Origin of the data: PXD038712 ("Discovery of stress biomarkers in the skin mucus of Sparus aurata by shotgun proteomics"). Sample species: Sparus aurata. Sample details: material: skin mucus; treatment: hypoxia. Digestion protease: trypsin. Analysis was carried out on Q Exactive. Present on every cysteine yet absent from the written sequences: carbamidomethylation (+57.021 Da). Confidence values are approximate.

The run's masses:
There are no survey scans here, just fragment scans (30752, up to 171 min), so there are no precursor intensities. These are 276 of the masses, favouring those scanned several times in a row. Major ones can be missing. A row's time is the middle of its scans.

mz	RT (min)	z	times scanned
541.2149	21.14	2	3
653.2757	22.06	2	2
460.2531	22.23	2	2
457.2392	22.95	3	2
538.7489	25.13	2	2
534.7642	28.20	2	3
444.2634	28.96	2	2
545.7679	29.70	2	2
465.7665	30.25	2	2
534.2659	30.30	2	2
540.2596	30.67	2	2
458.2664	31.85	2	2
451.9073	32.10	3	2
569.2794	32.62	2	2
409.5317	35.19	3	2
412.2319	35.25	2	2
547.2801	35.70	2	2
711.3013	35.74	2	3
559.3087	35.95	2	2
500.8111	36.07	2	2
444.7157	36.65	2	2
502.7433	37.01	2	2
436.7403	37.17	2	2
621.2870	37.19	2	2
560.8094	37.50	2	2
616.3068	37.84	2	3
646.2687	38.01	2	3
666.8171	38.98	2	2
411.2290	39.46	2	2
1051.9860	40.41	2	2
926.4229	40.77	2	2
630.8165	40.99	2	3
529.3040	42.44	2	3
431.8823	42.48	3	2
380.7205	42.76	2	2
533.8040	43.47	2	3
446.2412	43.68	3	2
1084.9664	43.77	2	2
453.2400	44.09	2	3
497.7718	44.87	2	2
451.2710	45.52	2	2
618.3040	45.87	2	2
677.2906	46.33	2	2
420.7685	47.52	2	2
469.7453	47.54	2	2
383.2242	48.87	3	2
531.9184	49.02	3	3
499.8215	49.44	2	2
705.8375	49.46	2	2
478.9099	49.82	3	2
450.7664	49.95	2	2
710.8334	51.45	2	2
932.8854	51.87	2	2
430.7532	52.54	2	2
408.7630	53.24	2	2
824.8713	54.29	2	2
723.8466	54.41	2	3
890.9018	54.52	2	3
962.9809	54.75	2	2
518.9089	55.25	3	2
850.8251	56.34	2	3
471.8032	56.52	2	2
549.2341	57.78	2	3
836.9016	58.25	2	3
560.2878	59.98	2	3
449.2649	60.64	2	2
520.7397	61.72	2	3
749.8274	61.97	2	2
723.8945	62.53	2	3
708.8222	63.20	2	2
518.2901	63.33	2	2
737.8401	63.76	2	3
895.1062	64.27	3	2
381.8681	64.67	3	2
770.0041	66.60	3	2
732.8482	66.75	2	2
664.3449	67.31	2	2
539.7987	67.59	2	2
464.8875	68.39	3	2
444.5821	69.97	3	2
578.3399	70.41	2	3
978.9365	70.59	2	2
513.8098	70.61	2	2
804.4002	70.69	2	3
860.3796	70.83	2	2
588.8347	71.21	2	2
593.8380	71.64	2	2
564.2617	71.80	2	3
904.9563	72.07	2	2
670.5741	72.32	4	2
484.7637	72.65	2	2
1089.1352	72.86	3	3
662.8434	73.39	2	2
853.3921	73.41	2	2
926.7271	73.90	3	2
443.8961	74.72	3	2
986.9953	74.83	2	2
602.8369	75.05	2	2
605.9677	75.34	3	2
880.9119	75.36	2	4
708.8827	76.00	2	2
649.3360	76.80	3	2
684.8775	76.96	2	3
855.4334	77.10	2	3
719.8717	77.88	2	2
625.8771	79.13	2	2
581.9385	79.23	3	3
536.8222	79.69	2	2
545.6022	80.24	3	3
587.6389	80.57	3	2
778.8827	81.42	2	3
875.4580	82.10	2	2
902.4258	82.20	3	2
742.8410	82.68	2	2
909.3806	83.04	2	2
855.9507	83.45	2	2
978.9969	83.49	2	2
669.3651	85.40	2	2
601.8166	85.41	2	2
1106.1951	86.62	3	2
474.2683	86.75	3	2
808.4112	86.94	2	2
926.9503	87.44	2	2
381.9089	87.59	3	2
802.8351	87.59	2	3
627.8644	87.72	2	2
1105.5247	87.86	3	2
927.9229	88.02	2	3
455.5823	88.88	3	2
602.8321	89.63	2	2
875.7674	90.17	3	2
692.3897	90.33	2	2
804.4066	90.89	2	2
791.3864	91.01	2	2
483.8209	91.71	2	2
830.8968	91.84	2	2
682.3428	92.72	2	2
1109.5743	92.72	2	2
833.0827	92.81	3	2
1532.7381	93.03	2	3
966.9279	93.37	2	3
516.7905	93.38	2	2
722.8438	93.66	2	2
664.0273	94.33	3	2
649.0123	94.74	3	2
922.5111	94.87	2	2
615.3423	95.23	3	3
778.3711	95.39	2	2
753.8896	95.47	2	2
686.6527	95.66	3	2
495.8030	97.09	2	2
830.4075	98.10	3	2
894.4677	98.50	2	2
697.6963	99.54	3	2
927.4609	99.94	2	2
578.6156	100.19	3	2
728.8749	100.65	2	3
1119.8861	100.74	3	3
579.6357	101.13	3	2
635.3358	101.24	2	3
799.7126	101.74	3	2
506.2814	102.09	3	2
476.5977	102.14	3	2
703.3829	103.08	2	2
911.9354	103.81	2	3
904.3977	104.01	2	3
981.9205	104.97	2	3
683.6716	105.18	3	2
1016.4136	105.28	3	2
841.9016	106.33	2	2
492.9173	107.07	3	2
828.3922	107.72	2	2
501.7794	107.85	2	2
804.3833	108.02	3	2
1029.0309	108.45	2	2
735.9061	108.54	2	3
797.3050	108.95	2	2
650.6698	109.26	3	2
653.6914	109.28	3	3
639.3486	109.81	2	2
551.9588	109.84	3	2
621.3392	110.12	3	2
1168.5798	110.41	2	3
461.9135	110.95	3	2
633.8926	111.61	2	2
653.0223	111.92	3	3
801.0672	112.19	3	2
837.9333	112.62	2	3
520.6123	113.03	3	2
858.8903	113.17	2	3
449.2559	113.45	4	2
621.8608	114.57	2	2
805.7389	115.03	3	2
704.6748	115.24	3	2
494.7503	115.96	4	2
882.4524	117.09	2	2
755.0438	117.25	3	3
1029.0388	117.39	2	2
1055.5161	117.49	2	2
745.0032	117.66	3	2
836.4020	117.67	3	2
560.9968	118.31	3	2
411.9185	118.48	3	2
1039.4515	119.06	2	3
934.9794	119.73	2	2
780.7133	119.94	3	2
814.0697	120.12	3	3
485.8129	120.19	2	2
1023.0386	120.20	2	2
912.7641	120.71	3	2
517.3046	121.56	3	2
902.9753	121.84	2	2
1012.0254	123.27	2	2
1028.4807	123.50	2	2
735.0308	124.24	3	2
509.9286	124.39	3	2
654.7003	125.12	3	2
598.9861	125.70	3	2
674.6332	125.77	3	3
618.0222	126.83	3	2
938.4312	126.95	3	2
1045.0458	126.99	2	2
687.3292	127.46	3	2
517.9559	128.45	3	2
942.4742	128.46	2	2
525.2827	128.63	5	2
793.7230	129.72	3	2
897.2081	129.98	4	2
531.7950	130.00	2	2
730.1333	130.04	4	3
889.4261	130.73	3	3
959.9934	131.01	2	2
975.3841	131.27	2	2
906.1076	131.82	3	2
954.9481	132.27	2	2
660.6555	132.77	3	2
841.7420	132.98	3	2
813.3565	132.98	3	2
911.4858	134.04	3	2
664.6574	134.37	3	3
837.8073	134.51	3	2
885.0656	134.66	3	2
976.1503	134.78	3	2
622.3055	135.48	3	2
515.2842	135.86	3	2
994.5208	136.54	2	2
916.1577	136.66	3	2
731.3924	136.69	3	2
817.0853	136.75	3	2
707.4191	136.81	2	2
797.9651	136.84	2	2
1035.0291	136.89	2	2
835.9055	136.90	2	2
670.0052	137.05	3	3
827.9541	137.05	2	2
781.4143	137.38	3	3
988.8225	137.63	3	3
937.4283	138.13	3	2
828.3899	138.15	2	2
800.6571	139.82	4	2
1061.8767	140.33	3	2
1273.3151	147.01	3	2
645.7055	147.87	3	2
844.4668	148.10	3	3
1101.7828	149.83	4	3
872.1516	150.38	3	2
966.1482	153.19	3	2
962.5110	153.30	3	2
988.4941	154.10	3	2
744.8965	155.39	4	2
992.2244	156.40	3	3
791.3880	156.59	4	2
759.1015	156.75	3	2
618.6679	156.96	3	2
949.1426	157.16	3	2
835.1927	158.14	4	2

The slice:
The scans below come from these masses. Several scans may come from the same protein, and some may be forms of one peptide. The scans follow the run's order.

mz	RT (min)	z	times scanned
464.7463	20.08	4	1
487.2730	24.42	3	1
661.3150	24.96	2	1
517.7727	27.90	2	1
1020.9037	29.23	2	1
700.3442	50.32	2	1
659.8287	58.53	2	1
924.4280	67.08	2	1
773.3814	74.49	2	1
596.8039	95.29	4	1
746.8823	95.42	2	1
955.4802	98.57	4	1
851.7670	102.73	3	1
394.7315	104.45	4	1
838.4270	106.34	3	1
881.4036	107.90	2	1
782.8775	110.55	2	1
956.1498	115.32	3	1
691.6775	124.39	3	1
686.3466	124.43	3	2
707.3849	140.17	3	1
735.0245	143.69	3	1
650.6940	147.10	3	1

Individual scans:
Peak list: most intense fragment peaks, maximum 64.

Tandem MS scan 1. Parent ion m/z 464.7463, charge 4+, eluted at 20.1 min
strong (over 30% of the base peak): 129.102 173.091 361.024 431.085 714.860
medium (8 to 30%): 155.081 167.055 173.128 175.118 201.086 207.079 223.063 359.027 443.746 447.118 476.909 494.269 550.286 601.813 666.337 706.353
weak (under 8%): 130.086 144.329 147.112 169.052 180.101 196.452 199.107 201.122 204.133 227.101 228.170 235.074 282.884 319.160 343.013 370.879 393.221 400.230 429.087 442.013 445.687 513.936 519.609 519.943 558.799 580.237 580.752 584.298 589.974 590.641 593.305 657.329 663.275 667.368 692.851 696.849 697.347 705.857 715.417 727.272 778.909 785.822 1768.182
Call: AEVKPESQTTTQRPQR, 99%
From: GTPase activating protein (SH3 domain) binding protein 1 (G3BP1, A0A671US19)
Peak labels: y1 = 175.118 | y3 = 400.230 | y6^2 = 393.221 | y7^2 = 443.746 | y8^2 = 494.269 | y10^2 = 601.813 | y11^2 = 666.337 | y12^2 = 714.860 | y12^3 = 476.909 | y13^2 = 778.909 | y13^3 = 519.609 | b2 = 201.086 | y5-NH3 = 667.368 | y10-NH3^2 = 593.305 | y11-H2O^2 = 657.329 | y12-H2O^2 = 705.857 | y12-NH3^2 = 706.353 | b6-NH3^2 = 319.160 | a2 = 173.091 | y13^3 isotope = 519.943

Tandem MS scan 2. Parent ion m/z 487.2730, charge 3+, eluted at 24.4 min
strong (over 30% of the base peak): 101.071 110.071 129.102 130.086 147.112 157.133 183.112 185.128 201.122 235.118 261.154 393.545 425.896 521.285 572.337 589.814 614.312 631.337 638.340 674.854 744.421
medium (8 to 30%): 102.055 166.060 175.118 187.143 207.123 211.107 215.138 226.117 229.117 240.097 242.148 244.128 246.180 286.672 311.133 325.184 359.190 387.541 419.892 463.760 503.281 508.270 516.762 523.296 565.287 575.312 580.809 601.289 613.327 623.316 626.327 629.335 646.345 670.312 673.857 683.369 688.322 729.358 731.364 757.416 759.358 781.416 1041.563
Call: IAPHTVRPTPENK, 99%
From: Zinc finger protein 185 with LIM domain (znf185, A0A671VRK1)
Peak labels: y1 = 147.112 | y2 = 261.154 | y4^2 = 244.128 | y9 = 1041.563 | y9^2 = 521.285 | y10^2 = 589.814 | y10^3 = 393.545 | y11^2 = 638.340 | y11^3 = 425.896 | y12^2 = 673.857 | b2 = 185.128 | y1-H2O = 129.102 | y1-NH3 = 130.086 | y10-H2O^2 = 580.809 | y11-H2O^2 = 629.335 | a2 = 157.133 | imm(E) = 102.055 | imm(H) = 110.071

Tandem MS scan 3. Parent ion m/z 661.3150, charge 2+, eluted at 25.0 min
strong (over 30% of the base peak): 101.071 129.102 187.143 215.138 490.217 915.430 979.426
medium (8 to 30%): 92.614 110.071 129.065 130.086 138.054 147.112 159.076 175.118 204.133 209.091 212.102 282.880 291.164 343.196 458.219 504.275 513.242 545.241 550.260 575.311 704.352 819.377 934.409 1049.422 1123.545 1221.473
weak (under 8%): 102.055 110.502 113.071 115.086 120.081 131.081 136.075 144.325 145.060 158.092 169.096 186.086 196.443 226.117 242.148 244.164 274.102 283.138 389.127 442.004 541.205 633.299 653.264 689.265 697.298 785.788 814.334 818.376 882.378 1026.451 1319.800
Call: TLQPGQM[+15.9949]CVSGK, 99%
From: Bifunctional glutamate/proline--tRNA ligase (EPRS1, A0A671YUF6)
Peak labels: y1 = 147.112 | y2 = 204.133 | y3 = 291.164 | y5 = 550.260 | y6 = 697.298 | y8 = 882.378 | y9 = 979.426 | y9^2 = 490.217 | b2 = 215.138 | b3 = 343.196 | y1-H2O = 129.102 | y1-NH3 = 130.086 | y6-CH4SO = 633.299 | y8-CH4SO = 818.376 | y9-CH4SO = 915.430 | y9-CH4SO^2 = 458.219 | y10-H2O^2 = 545.241 | a2 = 187.143 | internal-QPG = 283.138 | imm(Q) = 101.071
Likely also present: TGDDDDEASIER (2+, m/z 661.77): b2 = 159.076 | y1 = 175.118 | b3 = 274.102 | b4 = 389.127 | y4 = 504.275 | y5 = 575.311 | y6 = 704.352 | y7 = 819.377 | y8 = 934.409 | y11 = 1221.473

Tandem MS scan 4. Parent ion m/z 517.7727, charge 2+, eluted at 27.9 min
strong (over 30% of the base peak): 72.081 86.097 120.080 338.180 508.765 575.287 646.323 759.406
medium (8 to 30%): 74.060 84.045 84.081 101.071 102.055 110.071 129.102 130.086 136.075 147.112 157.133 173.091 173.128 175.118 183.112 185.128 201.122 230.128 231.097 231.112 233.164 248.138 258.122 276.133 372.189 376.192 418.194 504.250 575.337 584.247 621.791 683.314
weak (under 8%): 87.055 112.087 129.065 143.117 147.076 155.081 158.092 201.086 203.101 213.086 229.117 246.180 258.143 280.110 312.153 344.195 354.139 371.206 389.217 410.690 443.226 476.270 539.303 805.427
Call: QFIAAQGGSR, 99%
From: Bifunctional glutamate/proline--tRNA ligase (EPRS1, A0A671YUF6)
Peak labels: y1 = 175.118 | y4 = 376.192 | y5 = 504.250 | y6 = 575.287 | y7 = 646.323 | y8 = 759.406 | b2 = 276.133 | b3 = 389.217 | y1-NH3 = 158.092 | b2-H2O = 258.122 | b3-H2O = 371.206 | b3-NH3 = 372.189 | b4-NH3 = 443.226 | a1 = 101.071 | a2 = 248.138 | p-H2O^2 = 508.765 | internal-IA-CO = 157.133 | internal-IA = 185.128 | imm(Q-NH3) = 84.045 | imm(L/I) = 86.097 | imm(R-NH3) = 112.087 | imm(F) = 120.080

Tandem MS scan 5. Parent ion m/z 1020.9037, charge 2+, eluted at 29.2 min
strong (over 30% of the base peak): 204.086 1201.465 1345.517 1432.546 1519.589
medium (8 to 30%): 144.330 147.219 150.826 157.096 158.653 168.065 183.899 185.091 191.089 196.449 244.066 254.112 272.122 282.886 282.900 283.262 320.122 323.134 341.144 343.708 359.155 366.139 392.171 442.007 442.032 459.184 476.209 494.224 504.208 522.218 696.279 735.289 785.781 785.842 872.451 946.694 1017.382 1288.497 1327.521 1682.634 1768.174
Call: SPSSYSSGSPSSNCTYCGR, 99%
From: Zinc finger protein 185 with LIM domain (znf185, A0A671VRK1)
Peak labels: y3 = 392.171 | y8 = 1017.382 | y10 = 1201.465 | y11 = 1288.497 | y12 = 1345.517 | y13 = 1432.546 | y14 = 1519.589 | y15 = 1682.634 | b2 = 185.091 | b3 = 272.122 | b4 = 359.155 | b5 = 522.218 | b7 = 696.279 | b3-H2O = 254.112 | b4-H2O = 341.144 | b5-H2O = 504.208 | b8-H2O = 735.289 | a2 = 157.096 | a5 = 494.224

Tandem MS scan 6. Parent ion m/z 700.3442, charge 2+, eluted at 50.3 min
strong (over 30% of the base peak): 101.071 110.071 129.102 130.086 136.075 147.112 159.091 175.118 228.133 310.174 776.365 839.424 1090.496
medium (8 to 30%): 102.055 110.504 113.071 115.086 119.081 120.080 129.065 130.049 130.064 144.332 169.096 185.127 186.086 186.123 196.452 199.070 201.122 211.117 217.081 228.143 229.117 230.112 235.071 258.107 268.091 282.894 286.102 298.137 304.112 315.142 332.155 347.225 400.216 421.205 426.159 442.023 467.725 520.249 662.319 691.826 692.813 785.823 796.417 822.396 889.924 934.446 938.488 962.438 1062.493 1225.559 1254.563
Call: ARYEAANWQYK, 99%
From: Proteasome subunit alpha type (LOC115573545, A0A671VIW7)
Peak labels: y1 = 147.112 | y2 = 310.174 | b2 = 228.143 | b4 = 520.249 | b6 = 662.319 | b7 = 776.365 | b8 = 962.438 | b9 = 1090.496 | y1-H2O = 129.102 | y1-NH3 = 130.086 | y3-NH3 = 421.205 | b2-NH3 = 211.117 | a8 = 934.446 | p-NH3^2 = 691.826 | imm(Q) = 101.071 | imm(E) = 102.055 | imm(Y) = 136.075 | imm(W) = 159.091

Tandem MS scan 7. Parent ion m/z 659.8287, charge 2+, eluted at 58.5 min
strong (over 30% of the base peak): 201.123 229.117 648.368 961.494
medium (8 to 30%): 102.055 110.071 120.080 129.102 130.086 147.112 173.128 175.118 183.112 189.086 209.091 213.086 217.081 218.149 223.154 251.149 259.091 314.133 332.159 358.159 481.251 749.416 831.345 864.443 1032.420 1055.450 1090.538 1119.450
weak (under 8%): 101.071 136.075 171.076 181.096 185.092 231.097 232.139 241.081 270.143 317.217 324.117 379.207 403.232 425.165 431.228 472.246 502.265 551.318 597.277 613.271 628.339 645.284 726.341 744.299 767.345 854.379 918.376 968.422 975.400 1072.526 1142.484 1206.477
Call: VEEPDTPSFVAK, 99%
From: Zinc finger protein 185 with LIM domain (znf185, A0A671VRK1)
Peak labels: y1 = 147.112 | y2 = 218.149 | y3 = 317.217 | y5 = 551.318 | y6 = 648.368 | y7 = 749.416 | y8 = 864.443 | y9 = 961.494 | y9^2 = 481.251 | y10 = 1090.538 | b2 = 229.117 | b3 = 358.159 | y1-H2O = 129.102 | y1-NH3 = 130.086 | y9-H2O^2 = 472.246 | y10-H2O = 1072.526 | a2 = 201.123 | internal-PS = 185.092 | internal-DT-CO = 189.086 | internal-PD = 213.086 | internal-DT = 217.081 | internal-EE-CO = 231.097 | internal-EE-H2O = 241.081 | internal-EE = 259.091 | internal-PDT = 314.133 | internal-PSF = 332.159 | internal-PSFV = 431.228 | internal-PSFVA = 502.265 | internal-PDTPSF = 645.284 | imm(E) = 102.055 | imm(F) = 120.080

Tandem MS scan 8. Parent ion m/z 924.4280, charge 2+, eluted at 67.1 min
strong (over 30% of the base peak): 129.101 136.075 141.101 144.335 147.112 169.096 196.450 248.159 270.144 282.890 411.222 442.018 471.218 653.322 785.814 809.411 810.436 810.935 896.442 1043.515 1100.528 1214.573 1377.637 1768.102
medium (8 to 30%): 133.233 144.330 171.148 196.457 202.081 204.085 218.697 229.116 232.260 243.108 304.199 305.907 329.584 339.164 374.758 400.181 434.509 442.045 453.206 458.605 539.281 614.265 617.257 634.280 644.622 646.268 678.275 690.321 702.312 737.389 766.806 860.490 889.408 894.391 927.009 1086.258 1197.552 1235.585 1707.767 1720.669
Call: APTSNYNGFSGVNQYTK, 99%
From: Zinc finger protein 185 with LIM domain (znf185, A0A671VRK1)
Peak labels: y1 = 147.112 | y2 = 248.159 | y3 = 411.222 | y4 = 539.281 | y5 = 653.322 | y7 = 809.411 | y8 = 896.442 | y9 = 1043.515 | y10 = 1100.528 | y11 = 1214.573 | y12 = 1377.637 | b2 = 169.096 | b3 = 270.144 | b5 = 471.218 | b6 = 634.280 | y1-H2O = 129.101 | y11-NH3 = 1197.552 | b4-H2O = 339.164 | b5-H2O = 453.206 | b6-NH3 = 617.257 | a2 = 141.101 | internal-SN = 202.081 | internal-NQ = 243.108 | internal-PTSN = 400.181 | imm(Y) = 136.075

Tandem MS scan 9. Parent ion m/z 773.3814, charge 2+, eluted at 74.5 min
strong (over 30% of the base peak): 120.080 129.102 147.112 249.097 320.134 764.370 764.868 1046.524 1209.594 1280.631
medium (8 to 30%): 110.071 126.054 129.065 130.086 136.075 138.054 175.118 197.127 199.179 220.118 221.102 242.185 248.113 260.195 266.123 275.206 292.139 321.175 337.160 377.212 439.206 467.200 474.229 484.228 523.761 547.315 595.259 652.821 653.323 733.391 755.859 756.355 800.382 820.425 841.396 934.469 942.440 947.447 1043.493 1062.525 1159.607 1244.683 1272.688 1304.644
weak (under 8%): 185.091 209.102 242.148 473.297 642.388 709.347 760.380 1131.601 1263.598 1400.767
Call: QHAFQNSWGITTR, 99%
From: Bifunctional glutamate/proline--tRNA ligase (EPRS1, A0A671YUF6)
Peak labels: y1 = 175.118 | y3 = 377.212 | y5 = 547.315 | y6 = 733.391 | y7 = 820.425 | y8 = 934.469 | y9 = 1062.525 | y10 = 1209.594 | y11 = 1280.631 | y12^2 = 709.347 | b2 = 266.123 | b3 = 337.160 | b4 = 484.228 | y11-NH3 = 1263.598 | b2-H2O = 248.113 | b2-NH3 = 249.097 | b3-NH3 = 320.134 | b4-NH3 = 467.200 | b5-NH3 = 595.259 | p-H2O^2 = 764.370 | p-NH3^2 = 764.868 | internal-HA = 209.102 | imm(H) = 110.071 | imm(F) = 120.080
Likely also present: RATVENEFVLLKK (2+, m/z 773.95): y1 = 147.112 | y2 = 275.206 | b7 = 800.382 | b8 = 947.447 | b9 = 1046.524 | b10 = 1159.607 | b11 = 1272.688

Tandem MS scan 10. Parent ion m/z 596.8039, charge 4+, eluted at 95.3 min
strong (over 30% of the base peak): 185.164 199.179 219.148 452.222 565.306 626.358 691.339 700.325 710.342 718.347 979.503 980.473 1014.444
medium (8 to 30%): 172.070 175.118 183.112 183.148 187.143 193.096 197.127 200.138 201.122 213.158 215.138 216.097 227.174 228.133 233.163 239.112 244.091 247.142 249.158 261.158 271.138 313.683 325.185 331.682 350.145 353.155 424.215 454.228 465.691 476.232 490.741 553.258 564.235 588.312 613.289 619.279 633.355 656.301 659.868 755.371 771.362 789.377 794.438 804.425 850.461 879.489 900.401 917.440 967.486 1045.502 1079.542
Call: VSRYPDAQQLFVGNVPHDVDK, 90%
From: GTPase activating protein (SH3 domain) binding protein 1 (G3BP1, A0A671US19)
Peak labels: y4 = 476.232 | y5 = 613.289 | y6 = 710.342 | y9 = 980.473 | y9^2 = 490.741 | y10 = 1079.542 | b6 = 718.347 | b7 = 789.377 | b8 = 917.440 | b9 = 1045.502 | internal-VGN = 271.138 | internal-PHD = 350.145 | internal-PHDVD = 564.235

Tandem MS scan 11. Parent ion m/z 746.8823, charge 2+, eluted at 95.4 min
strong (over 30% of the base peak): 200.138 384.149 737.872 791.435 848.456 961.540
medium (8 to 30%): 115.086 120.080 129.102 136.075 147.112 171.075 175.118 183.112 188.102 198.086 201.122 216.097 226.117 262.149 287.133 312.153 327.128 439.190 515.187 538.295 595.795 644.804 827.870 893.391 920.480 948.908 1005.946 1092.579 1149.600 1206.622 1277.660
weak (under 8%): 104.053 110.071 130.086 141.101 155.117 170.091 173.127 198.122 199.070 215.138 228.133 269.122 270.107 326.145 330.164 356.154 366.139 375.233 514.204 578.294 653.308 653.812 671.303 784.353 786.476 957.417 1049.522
Call: QSAGGMLGPGVYLSR, 99%
From: PARP catalytic domain-containing protein (A0A671XFI1)
Peak labels: y1 = 175.118 | y2 = 262.149 | y3 = 375.233 | y4 = 538.295 | y7 = 791.435 | y8 = 848.456 | y9 = 961.540 | y10 = 1092.579 | y11 = 1149.600 | y12 = 1206.622 | y13 = 1277.660 | b2 = 216.097 | b3 = 287.133 | b2-H2O = 198.086 | b2-NH3 = 199.070 | b3-H2O = 269.122 | b3-NH3 = 270.107 | b4-H2O = 326.145 | b4-NH3 = 327.128 | b5-NH3 = 384.149 | b6-H2O = 514.204 | b6-NH3 = 515.187 | a2 = 188.102 | p-H2O^2 = 737.872 | internal-LS-CO = 173.127 | internal-LS-H2O = 183.112 | internal-LS = 201.122 | imm(M) = 104.053 | imm(Y) = 136.075

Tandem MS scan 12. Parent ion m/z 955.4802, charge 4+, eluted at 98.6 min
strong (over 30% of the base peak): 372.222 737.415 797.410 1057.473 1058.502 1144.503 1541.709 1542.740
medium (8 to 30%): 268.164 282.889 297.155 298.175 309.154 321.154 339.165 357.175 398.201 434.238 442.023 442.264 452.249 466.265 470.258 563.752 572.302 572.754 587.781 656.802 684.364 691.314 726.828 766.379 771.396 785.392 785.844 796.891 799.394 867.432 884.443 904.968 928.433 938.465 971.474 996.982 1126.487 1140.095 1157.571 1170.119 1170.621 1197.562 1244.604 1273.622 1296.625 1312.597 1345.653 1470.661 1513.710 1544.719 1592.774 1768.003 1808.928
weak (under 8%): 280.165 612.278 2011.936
Call: RVEIADDEESPASAAPASTLPAVPVTSVSSSPQAEPQK, 99%
From: Zinc finger protein 185 with LIM domain (znf185, A0A671VRK1)
Peak labels: y3 = 372.222 | y5 = 572.302 | y7 = 797.410 | y8 = 884.443 | y9 = 971.474 | y10 = 1058.502 | y11 = 1157.571 | y12 = 1244.604 | y13 = 1345.653 | y15^2 = 771.396 | y18 = 1808.928 | y18^2 = 904.968 | b6 = 684.364 | b7 = 799.394 | b8 = 928.433 | b9 = 1057.473 | b10 = 1144.503 | b10^2 = 572.754 | b12 = 1312.597 | b12^2 = 656.802 | b14 = 1470.661 | b15 = 1541.709 | b10-H2O = 1126.487 | b10-H2O^2 = 563.752 | b11-H2O^2 = 612.278 | b13-H2O^2 = 691.314 | b14-H2O^2 = 726.828 | b20-H2O^2 = 996.982 | a15 = 1513.710 | p^3 = 1273.622 | internal-PAV = 268.164 | internal-PVT-H2O = 280.165 | internal-PQA = 297.155 | internal-PVT = 298.175 | internal-PAST = 357.175 | internal-PASAA = 398.201 | internal-PASTL = 470.258

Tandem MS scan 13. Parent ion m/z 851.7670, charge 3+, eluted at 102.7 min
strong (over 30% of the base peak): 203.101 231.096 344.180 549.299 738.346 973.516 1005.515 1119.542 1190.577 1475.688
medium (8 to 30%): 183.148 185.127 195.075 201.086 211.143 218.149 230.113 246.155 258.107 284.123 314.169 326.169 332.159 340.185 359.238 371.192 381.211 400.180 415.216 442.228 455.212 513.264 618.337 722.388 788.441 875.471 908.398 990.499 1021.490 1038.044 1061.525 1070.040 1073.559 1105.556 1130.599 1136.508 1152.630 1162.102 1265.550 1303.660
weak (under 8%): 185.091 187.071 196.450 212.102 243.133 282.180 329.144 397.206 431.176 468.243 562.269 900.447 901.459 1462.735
Call: TELAEPIAVRPTSETVM[+15.9949]YPAYAK, 90%
From: Bifunctional glutamate/proline--tRNA ligase (EPRS1, A0A671YUF6)
Peak labels: y2 = 218.149 | y3 = 381.211 | y5 = 549.299 | y16^2 = 900.447 | y18^2 = 1005.515 | y19^2 = 1070.040 | y20^2 = 1105.556 | y21^2 = 1162.102 | b2 = 231.096 | b3 = 344.180 | b4 = 415.216 | y18-CH4SO^2 = 973.516 | y19-CH4SO^2 = 1038.044 | y19-NH3^2 = 1061.525 | y20-CH4SO^2 = 1073.559 | b3-H2O = 326.169 | b4-H2O = 397.206 | a2 = 203.101 | internal-PIA = 282.180 | internal-ELA = 314.169 | internal-YPA = 332.159 | internal-EPI = 340.185

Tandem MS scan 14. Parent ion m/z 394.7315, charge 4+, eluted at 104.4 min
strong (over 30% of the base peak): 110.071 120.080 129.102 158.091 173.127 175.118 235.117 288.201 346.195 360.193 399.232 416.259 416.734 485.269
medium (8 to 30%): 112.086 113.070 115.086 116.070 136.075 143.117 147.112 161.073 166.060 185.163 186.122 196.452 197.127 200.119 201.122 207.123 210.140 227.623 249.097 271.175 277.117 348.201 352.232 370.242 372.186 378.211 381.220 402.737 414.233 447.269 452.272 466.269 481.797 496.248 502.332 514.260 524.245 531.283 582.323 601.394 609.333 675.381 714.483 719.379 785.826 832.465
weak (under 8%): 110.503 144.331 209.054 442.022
Call: AGKLDPHLVLDQLR at M+1, 90%
From: Myosin-9 (MYH9, A0A671YF98)
Peak labels: y1 = 175.118 | y2 = 288.201 | y3 = 416.259 | y4 = 531.283 | b4 = 370.242 | b5 = 485.269 | b6 = 582.323 | b7 = 719.379 | b7^2 = 360.193 | b8 = 832.465 | b8^2 = 416.734 | b9^2 = 466.269 | y1-NH3 = 158.091 | y2-NH3 = 271.175 | y3-NH3 = 399.232 | y3-NH3^2 = 200.119 | y4-NH3 = 514.260 | b3-H2O^2 = 120.080 | b4-H2O = 352.232 | internal-GK = 186.122 | internal-PH-CO = 207.123 | internal-PH = 235.117 | internal-PHL = 348.201 | internal-GKLD = 414.233 | internal-PHLV = 447.269 | internal-PHLVLD = 675.381 | imm(H) = 110.071 | imm(R-NH3) = 112.086

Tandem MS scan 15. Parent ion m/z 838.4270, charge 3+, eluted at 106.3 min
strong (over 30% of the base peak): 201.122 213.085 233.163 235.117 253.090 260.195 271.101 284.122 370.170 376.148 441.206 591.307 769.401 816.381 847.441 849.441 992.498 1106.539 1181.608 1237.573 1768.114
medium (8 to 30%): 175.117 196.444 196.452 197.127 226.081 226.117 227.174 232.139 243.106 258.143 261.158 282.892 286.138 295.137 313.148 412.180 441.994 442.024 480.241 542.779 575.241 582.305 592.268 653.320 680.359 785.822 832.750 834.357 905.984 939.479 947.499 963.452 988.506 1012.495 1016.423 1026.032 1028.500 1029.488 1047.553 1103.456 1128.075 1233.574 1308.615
Call: YPDAQQLFVGNVPHDVDKTELK, 99%
From: GTPase activating protein (SH3 domain) binding protein 1 (G3BP1, A0A671US19)
Peak labels: y2 = 260.195 | y8 = 947.499 | y9^2 = 542.779 | y10 = 1181.608 | y10^2 = 591.307 | y15^2 = 849.441 | y16^2 = 905.984 | b3 = 376.148 | b5 = 575.241 | b7 = 816.381 | b8 = 963.452 | b11 = 1233.574 | b18^2 = 1012.495 | y10-H2O^2 = 582.305 | p-NH3^3 = 832.750 | internal-PDA = 284.122 | internal-PDAQ = 412.180 | internal-PDAQQL = 653.320

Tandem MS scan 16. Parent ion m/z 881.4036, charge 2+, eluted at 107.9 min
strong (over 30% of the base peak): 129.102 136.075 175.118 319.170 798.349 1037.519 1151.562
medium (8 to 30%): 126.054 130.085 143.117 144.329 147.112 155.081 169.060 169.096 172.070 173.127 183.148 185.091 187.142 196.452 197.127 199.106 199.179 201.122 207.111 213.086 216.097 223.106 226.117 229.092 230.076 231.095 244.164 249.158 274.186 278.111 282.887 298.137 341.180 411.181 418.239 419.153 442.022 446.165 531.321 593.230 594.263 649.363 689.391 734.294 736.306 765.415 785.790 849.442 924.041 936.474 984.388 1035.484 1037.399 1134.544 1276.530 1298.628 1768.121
Call: EGYNFNTSAEFEVVR, 99%
From: Actin related protein 1B (ACTR1A, A0A671VYM3)
Peak labels: y1 = 175.118 | y2 = 274.186 | y5 = 649.363 | y7 = 849.442 | y8 = 936.474 | y9 = 1037.519 | y10 = 1151.562 | y11 = 1298.628 | y10-NH3 = 1134.544 | b2-H2O = 169.060 | b4-H2O = 446.165 | b5-H2O = 593.230 | imm(Y) = 136.075

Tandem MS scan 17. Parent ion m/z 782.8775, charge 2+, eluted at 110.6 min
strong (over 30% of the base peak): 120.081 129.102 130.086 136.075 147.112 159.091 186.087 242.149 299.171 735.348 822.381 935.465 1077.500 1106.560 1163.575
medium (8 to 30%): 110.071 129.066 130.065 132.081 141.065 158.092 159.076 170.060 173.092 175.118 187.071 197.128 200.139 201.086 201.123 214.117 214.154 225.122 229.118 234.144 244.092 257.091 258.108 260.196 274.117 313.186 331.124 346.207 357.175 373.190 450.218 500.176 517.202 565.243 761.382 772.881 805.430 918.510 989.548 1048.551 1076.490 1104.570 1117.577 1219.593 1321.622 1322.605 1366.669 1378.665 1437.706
Call: WSQDLLSGLDSESK, 99%
From: Zinc finger protein 185 with LIM domain (znf185, A0A671VRK1)
Peak labels: y1 = 147.112 | y2 = 234.144 | y4 = 450.218 | y5 = 565.243 | y7 = 735.348 | y8 = 822.381 | y9 = 935.465 | y10 = 1048.551 | y11 = 1163.575 | y13 = 1378.665 | b2 = 274.117 | b4 = 517.202 | y1-H2O = 129.102 | y1-NH3 = 130.086 | b4-NH3 = 500.176 | internal-SQD = 331.124 | internal-QDL = 357.175 | imm(W) = 159.091

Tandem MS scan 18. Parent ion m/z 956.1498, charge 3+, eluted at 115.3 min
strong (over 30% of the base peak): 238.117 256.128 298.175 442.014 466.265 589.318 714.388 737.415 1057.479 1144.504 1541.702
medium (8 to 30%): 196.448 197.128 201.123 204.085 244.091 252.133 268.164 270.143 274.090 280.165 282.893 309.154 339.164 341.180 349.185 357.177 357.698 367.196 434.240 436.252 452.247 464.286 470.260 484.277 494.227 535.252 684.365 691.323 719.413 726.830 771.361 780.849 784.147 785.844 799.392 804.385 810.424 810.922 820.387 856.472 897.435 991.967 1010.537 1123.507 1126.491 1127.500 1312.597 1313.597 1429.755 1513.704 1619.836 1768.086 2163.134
Relative to scan 12, this peptide measures about 952.46 Da lighter. Shared peaks include scan 12's b6, b7, b9, b10, b12 and b15. Moved by the same mass: scan 12's y18 to 856.472 (y9 here).
Call: RVEIADDEESPASAAPASTLPAVPVTSVS, 90%
From: Zinc finger protein 185 with LIM domain (znf185, A0A671VRK1)
Peak labels: y6 = 589.318 | y9 = 856.472 | b6 = 684.365 | b7 = 799.392 | b9 = 1057.479 | b10 = 1144.504 | b12 = 1312.597 | b15 = 1541.702 | b15^2 = 771.361 | b10-H2O = 1126.491 | b14-H2O^2 = 726.830 | a15 = 1513.704 | internal-SPA-H2O = 238.117 | internal-SPA = 256.128 | internal-PAV = 268.164 | internal-PVT-H2O = 280.165 | internal-PVT = 298.175 | internal-PAST = 357.177 | internal-PAVPV = 464.286 | internal-PASTL = 470.260 | internal-PVTSV = 484.277 | b10-H2O isotope = 1127.500 | b12 isotope = 1313.597

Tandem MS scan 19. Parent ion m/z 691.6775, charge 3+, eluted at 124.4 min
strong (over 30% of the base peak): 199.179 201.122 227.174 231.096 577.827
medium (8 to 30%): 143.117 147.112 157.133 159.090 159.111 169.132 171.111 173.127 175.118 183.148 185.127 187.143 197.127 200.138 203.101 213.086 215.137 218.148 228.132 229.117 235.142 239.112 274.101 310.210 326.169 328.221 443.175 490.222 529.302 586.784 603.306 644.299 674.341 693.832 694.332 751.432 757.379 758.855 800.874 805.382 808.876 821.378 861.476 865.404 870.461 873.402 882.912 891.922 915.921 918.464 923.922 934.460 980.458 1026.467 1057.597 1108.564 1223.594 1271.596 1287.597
Call: ILTETEVDTHLM[+15.9949]ALAERD, 99%
From: Proteasome subunit alpha type (LOC115573545, A0A671VIW7)
Peak labels: y4 = 490.222 | y5 = 603.306 | y6 = 674.341 | y7 = 821.378 | y8 = 934.460 | y10^2 = 586.784 | y11 = 1287.597 | y11^2 = 644.299 | y12^2 = 693.832 | y14^2 = 808.876 | y15^2 = 873.402 | y16^2 = 923.922 | y17^2 = 980.458 | b2 = 227.174 | b3 = 328.221 | y7-CH4SO = 757.379 | y8-CH4SO = 870.461 | y10-CH4SO = 1108.564 | y11-CH4SO = 1223.594 | y16-CH4SO^2 = 891.922 | b3-H2O = 310.210 | a2 = 199.179 | y12^2 isotope = 694.332

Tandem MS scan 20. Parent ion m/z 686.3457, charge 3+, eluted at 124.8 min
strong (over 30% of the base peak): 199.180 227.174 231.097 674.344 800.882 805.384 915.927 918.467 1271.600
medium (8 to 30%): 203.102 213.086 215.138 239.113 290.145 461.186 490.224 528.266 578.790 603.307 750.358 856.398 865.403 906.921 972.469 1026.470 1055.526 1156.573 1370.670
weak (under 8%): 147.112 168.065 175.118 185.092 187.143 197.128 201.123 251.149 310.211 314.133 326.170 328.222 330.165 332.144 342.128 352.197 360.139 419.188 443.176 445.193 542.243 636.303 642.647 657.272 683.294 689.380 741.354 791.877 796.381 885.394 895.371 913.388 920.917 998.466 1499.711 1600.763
Against scan 19, the neutral mass is about 16.00 Da lighter. The peaks in common include scan 19's b2, b3, y4, y5 and y6. Shifted by that mass, divided by the ion's charge: that scan's y7 to 805.384, y8 to 918.467, y10^2 to 578.790, y11 to 1271.600, y11^2 to 636.303.
Call: ILTETEVDTHLMALAERD, 99%
From: Proteasome subunit alpha type (LOC115573545, A0A671VIW7)
Peak labels: y2 = 290.145 | y3 = 419.188 | y4 = 490.224 | y5 = 603.307 | y6 = 674.344 | y7 = 805.384 | y8 = 918.467 | y9 = 1055.526 | y9^2 = 528.266 | y10 = 1156.573 | y10^2 = 578.790 | y11 = 1271.600 | y11^2 = 636.303 | y12 = 1370.670 | y13 = 1499.711 | y13^2 = 750.358 | y14 = 1600.763 | y14^2 = 800.882 | y15^2 = 865.403 | y16^2 = 915.927 | y17^2 = 972.469 | b2 = 227.174 | b3 = 328.222 | y13-H2O^2 = 741.354 | y14-H2O^2 = 791.877 | y15-H2O^2 = 856.398 | y16-H2O^2 = 906.921 | b3-H2O = 310.211 | a2 = 199.180 | internal-LT-CO = 187.143 | internal-LT-H2O = 197.128 | internal-TE-CO = 203.102 | internal-TE-H2O = 213.086 | internal-LT = 215.138 | internal-TE = 231.097 | internal-TH = 239.113 | internal-HL = 251.149 | internal-TET-H2O = 314.133 | internal-TEV = 330.165 | internal-TET = 332.144 | internal-ETE-H2O = 342.128 | internal-THL = 352.197 | internal-ETE = 360.139 | internal-TEVD = 445.193 | internal-TETE = 461.186

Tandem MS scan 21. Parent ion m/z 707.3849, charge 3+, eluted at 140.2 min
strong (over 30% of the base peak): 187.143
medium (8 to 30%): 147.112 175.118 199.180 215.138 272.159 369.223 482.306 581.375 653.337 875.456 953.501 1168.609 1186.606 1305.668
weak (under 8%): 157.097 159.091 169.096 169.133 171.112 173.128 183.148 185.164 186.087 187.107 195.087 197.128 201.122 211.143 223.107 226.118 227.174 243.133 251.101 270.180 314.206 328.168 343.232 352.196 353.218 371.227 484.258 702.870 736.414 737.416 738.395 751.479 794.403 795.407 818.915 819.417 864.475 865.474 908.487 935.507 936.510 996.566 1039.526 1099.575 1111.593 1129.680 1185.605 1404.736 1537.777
Call: TIGVLTMVHGDNMGLVLPPR, 99%
From: Bifunctional glutamate/proline--tRNA ligase (EPRS1, A0A671YUF6)
Peak labels: y1 = 175.118 | y3 = 369.223 | y4 = 482.306 | y5 = 581.375 | y7 = 751.479 | y9 = 996.566 | y10 = 1111.593 | y11 = 1168.609 | y12 = 1305.668 | y12^2 = 653.337 | y13 = 1404.736 | y13^2 = 702.870 | y15^2 = 818.915 | y16^2 = 875.456 | y18^2 = 953.501 | b2 = 215.138 | b3 = 272.159 | b4 = 371.227 | y3-NH3 = 352.196 | b2-H2O = 197.128 | b4-H2O = 353.218 | a2 = 187.143 | a4 = 343.232 | internal-GV = 157.097 | internal-IG = 171.112 | internal-LP-CO = 183.148 | internal-HG = 195.087 | internal-LP = 211.143 | internal-IGV = 270.180 | internal-VLT = 314.206 | y15^2 isotope = 819.417

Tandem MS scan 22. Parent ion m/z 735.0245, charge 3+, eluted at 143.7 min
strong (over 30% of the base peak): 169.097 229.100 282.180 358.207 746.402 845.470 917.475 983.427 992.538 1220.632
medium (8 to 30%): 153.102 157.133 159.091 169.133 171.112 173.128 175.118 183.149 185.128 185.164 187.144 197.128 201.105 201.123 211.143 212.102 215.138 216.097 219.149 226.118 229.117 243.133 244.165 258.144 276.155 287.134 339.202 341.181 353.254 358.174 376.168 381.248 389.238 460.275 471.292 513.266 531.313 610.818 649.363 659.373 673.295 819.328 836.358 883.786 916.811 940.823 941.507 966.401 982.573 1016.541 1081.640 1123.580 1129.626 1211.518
Call: LGVENCYFPMFVSQAALEK, 99%
From: Bifunctional glutamate/proline--tRNA ligase (EPRS1, A0A671YUF6)
Peak labels: y2 = 276.155 | y3 = 389.238 | y4 = 460.275 | y5 = 531.313 | y6 = 659.373 | y7 = 746.402 | y8 = 845.470 | y9 = 992.538 | y10 = 1123.580 | y11 = 1220.632 | y11^2 = 610.818 | b2 = 171.112 | b5 = 513.266 | b6 = 673.295 | b7 = 836.358 | b8 = 983.427 | b10 = 1211.518 | y2-H2O = 258.144 | b2-H2O = 153.102 | b7-NH3 = 819.328 | b8-NH3 = 966.401 | internal-AL-CO = 157.133 | internal-AL = 185.128 | internal-PM-CO = 201.105 | internal-VE-CO = 201.123 | internal-LE-CO = 215.138 | internal-SQ = 216.097 | internal-PM = 229.100 | internal-VE = 229.117 | internal-LE = 243.133 | internal-SQA = 287.134 | internal-SQAA = 358.174 | internal-FPM = 376.168

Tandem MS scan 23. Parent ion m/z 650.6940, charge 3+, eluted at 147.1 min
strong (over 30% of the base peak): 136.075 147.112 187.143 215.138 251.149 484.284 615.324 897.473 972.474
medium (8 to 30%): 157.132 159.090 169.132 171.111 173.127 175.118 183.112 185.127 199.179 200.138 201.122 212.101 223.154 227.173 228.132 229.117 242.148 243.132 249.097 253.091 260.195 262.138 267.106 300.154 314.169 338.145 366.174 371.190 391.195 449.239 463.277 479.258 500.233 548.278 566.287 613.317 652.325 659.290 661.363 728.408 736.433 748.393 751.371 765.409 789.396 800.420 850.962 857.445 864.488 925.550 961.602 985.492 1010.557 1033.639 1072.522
Call: RLVDMLEDIQNSLFKK at M+1, 99%
From: Bifunctional glutamate/proline--tRNA ligase (EPRS1, A0A671YUF6)
Peak labels: y1 = 147.112 | y6 = 736.433 | y7 = 864.488 | b4 = 484.284 | b5 = 615.324 | b6 = 728.408 | b7 = 857.445 | b8 = 972.474

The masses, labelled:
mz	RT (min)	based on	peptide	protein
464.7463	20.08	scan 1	AEVKPESQTTTQRPQR	G3BP1
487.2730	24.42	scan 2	IAPHTVRPTPENK	znf185
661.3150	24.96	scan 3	TLQPGQM[+15.9949]CVSGK	EPRS1
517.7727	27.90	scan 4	QFIAAQGGSR	EPRS1
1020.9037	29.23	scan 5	SPSSYSSGSPSSNCTYCGR	znf185
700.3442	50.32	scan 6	ARYEAANWQYK	Proteasome subunit alpha type (A0A671VIW7)
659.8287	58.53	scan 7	VEEPDTPSFVAK	znf185
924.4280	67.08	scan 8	APTSNYNGFSGVNQYTK	znf185
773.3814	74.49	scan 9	QHAFQNSWGITTR	EPRS1
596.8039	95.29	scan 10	VSRYPDAQQLFVGNVPHDVDK	G3BP1
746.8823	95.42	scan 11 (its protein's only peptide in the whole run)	QSAGGMLGPGVYLSR	PARP catalytic domain-containing protein (A0A671XFI1) (rests on one peptide)
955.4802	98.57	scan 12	RVEIADDEESPASAAPASTLPAVPVTSVSSSPQAEPQK	znf185
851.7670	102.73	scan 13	TELAEPIAVRPTSETVM[+15.9949]YPAYAK	EPRS1
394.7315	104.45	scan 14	AGKLDPHLVLDQLR at M+1	MYH9
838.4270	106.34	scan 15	YPDAQQLFVGNVPHDVDKTELK	G3BP1
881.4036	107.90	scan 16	EGYNFNTSAEFEVVR	ACTR1A
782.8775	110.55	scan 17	WSQDLLSGLDSESK	znf185
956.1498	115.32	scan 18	RVEIADDEESPASAAPASTLPAVPVTSVS	znf185
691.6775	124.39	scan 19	ILTETEVDTHLM[+15.9949]ALAERD	Proteasome subunit alpha type (A0A671VIW7)
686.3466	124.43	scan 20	ILTETEVDTHLMALAERD	Proteasome subunit alpha type (A0A671VIW7)
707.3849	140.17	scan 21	TIGVLTMVHGDNMGLVLPPR	EPRS1
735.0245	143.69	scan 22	LGVENCYFPMFVSQAALEK	EPRS1
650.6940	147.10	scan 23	RLVDMLEDIQNSLFKK at M+1	EPRS1

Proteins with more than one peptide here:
- Scans 1, 10 and 15: 3 peptides of GTPase activating protein (SH3 domain) binding protein 1 (G3BP1, A0A671US19). These scans cover residues 300-315 and 350-374 of its 497 residues.
- Scans 2, 5, 7, 8, 12, 17 and 18: 7 peptides of Zinc finger protein 185 with LIM domain (znf185, A0A671VRK1). These scans cover residues 96-112, 121-133, 175-224, 726-739 and 1065-1083 of its 1139 residues.
- Scans 3, 4, 9, 13, 21, 22 and 23: 7 peptides of Bifunctional glutamate/proline--tRNA ligase (EPRS1, A0A671YUF6). These scans cover residues 471-480, 1234-1252, 1273-1295, 1429-1461, 1563-1578 and 1651-1662 of its 1675 residues.
- Scans 6, 19 and 20: 2 peptides of Proteasome subunit alpha type (LOC115573545, A0A671VIW7). These scans cover residues 94-104 and 237-254 of its 254 residues.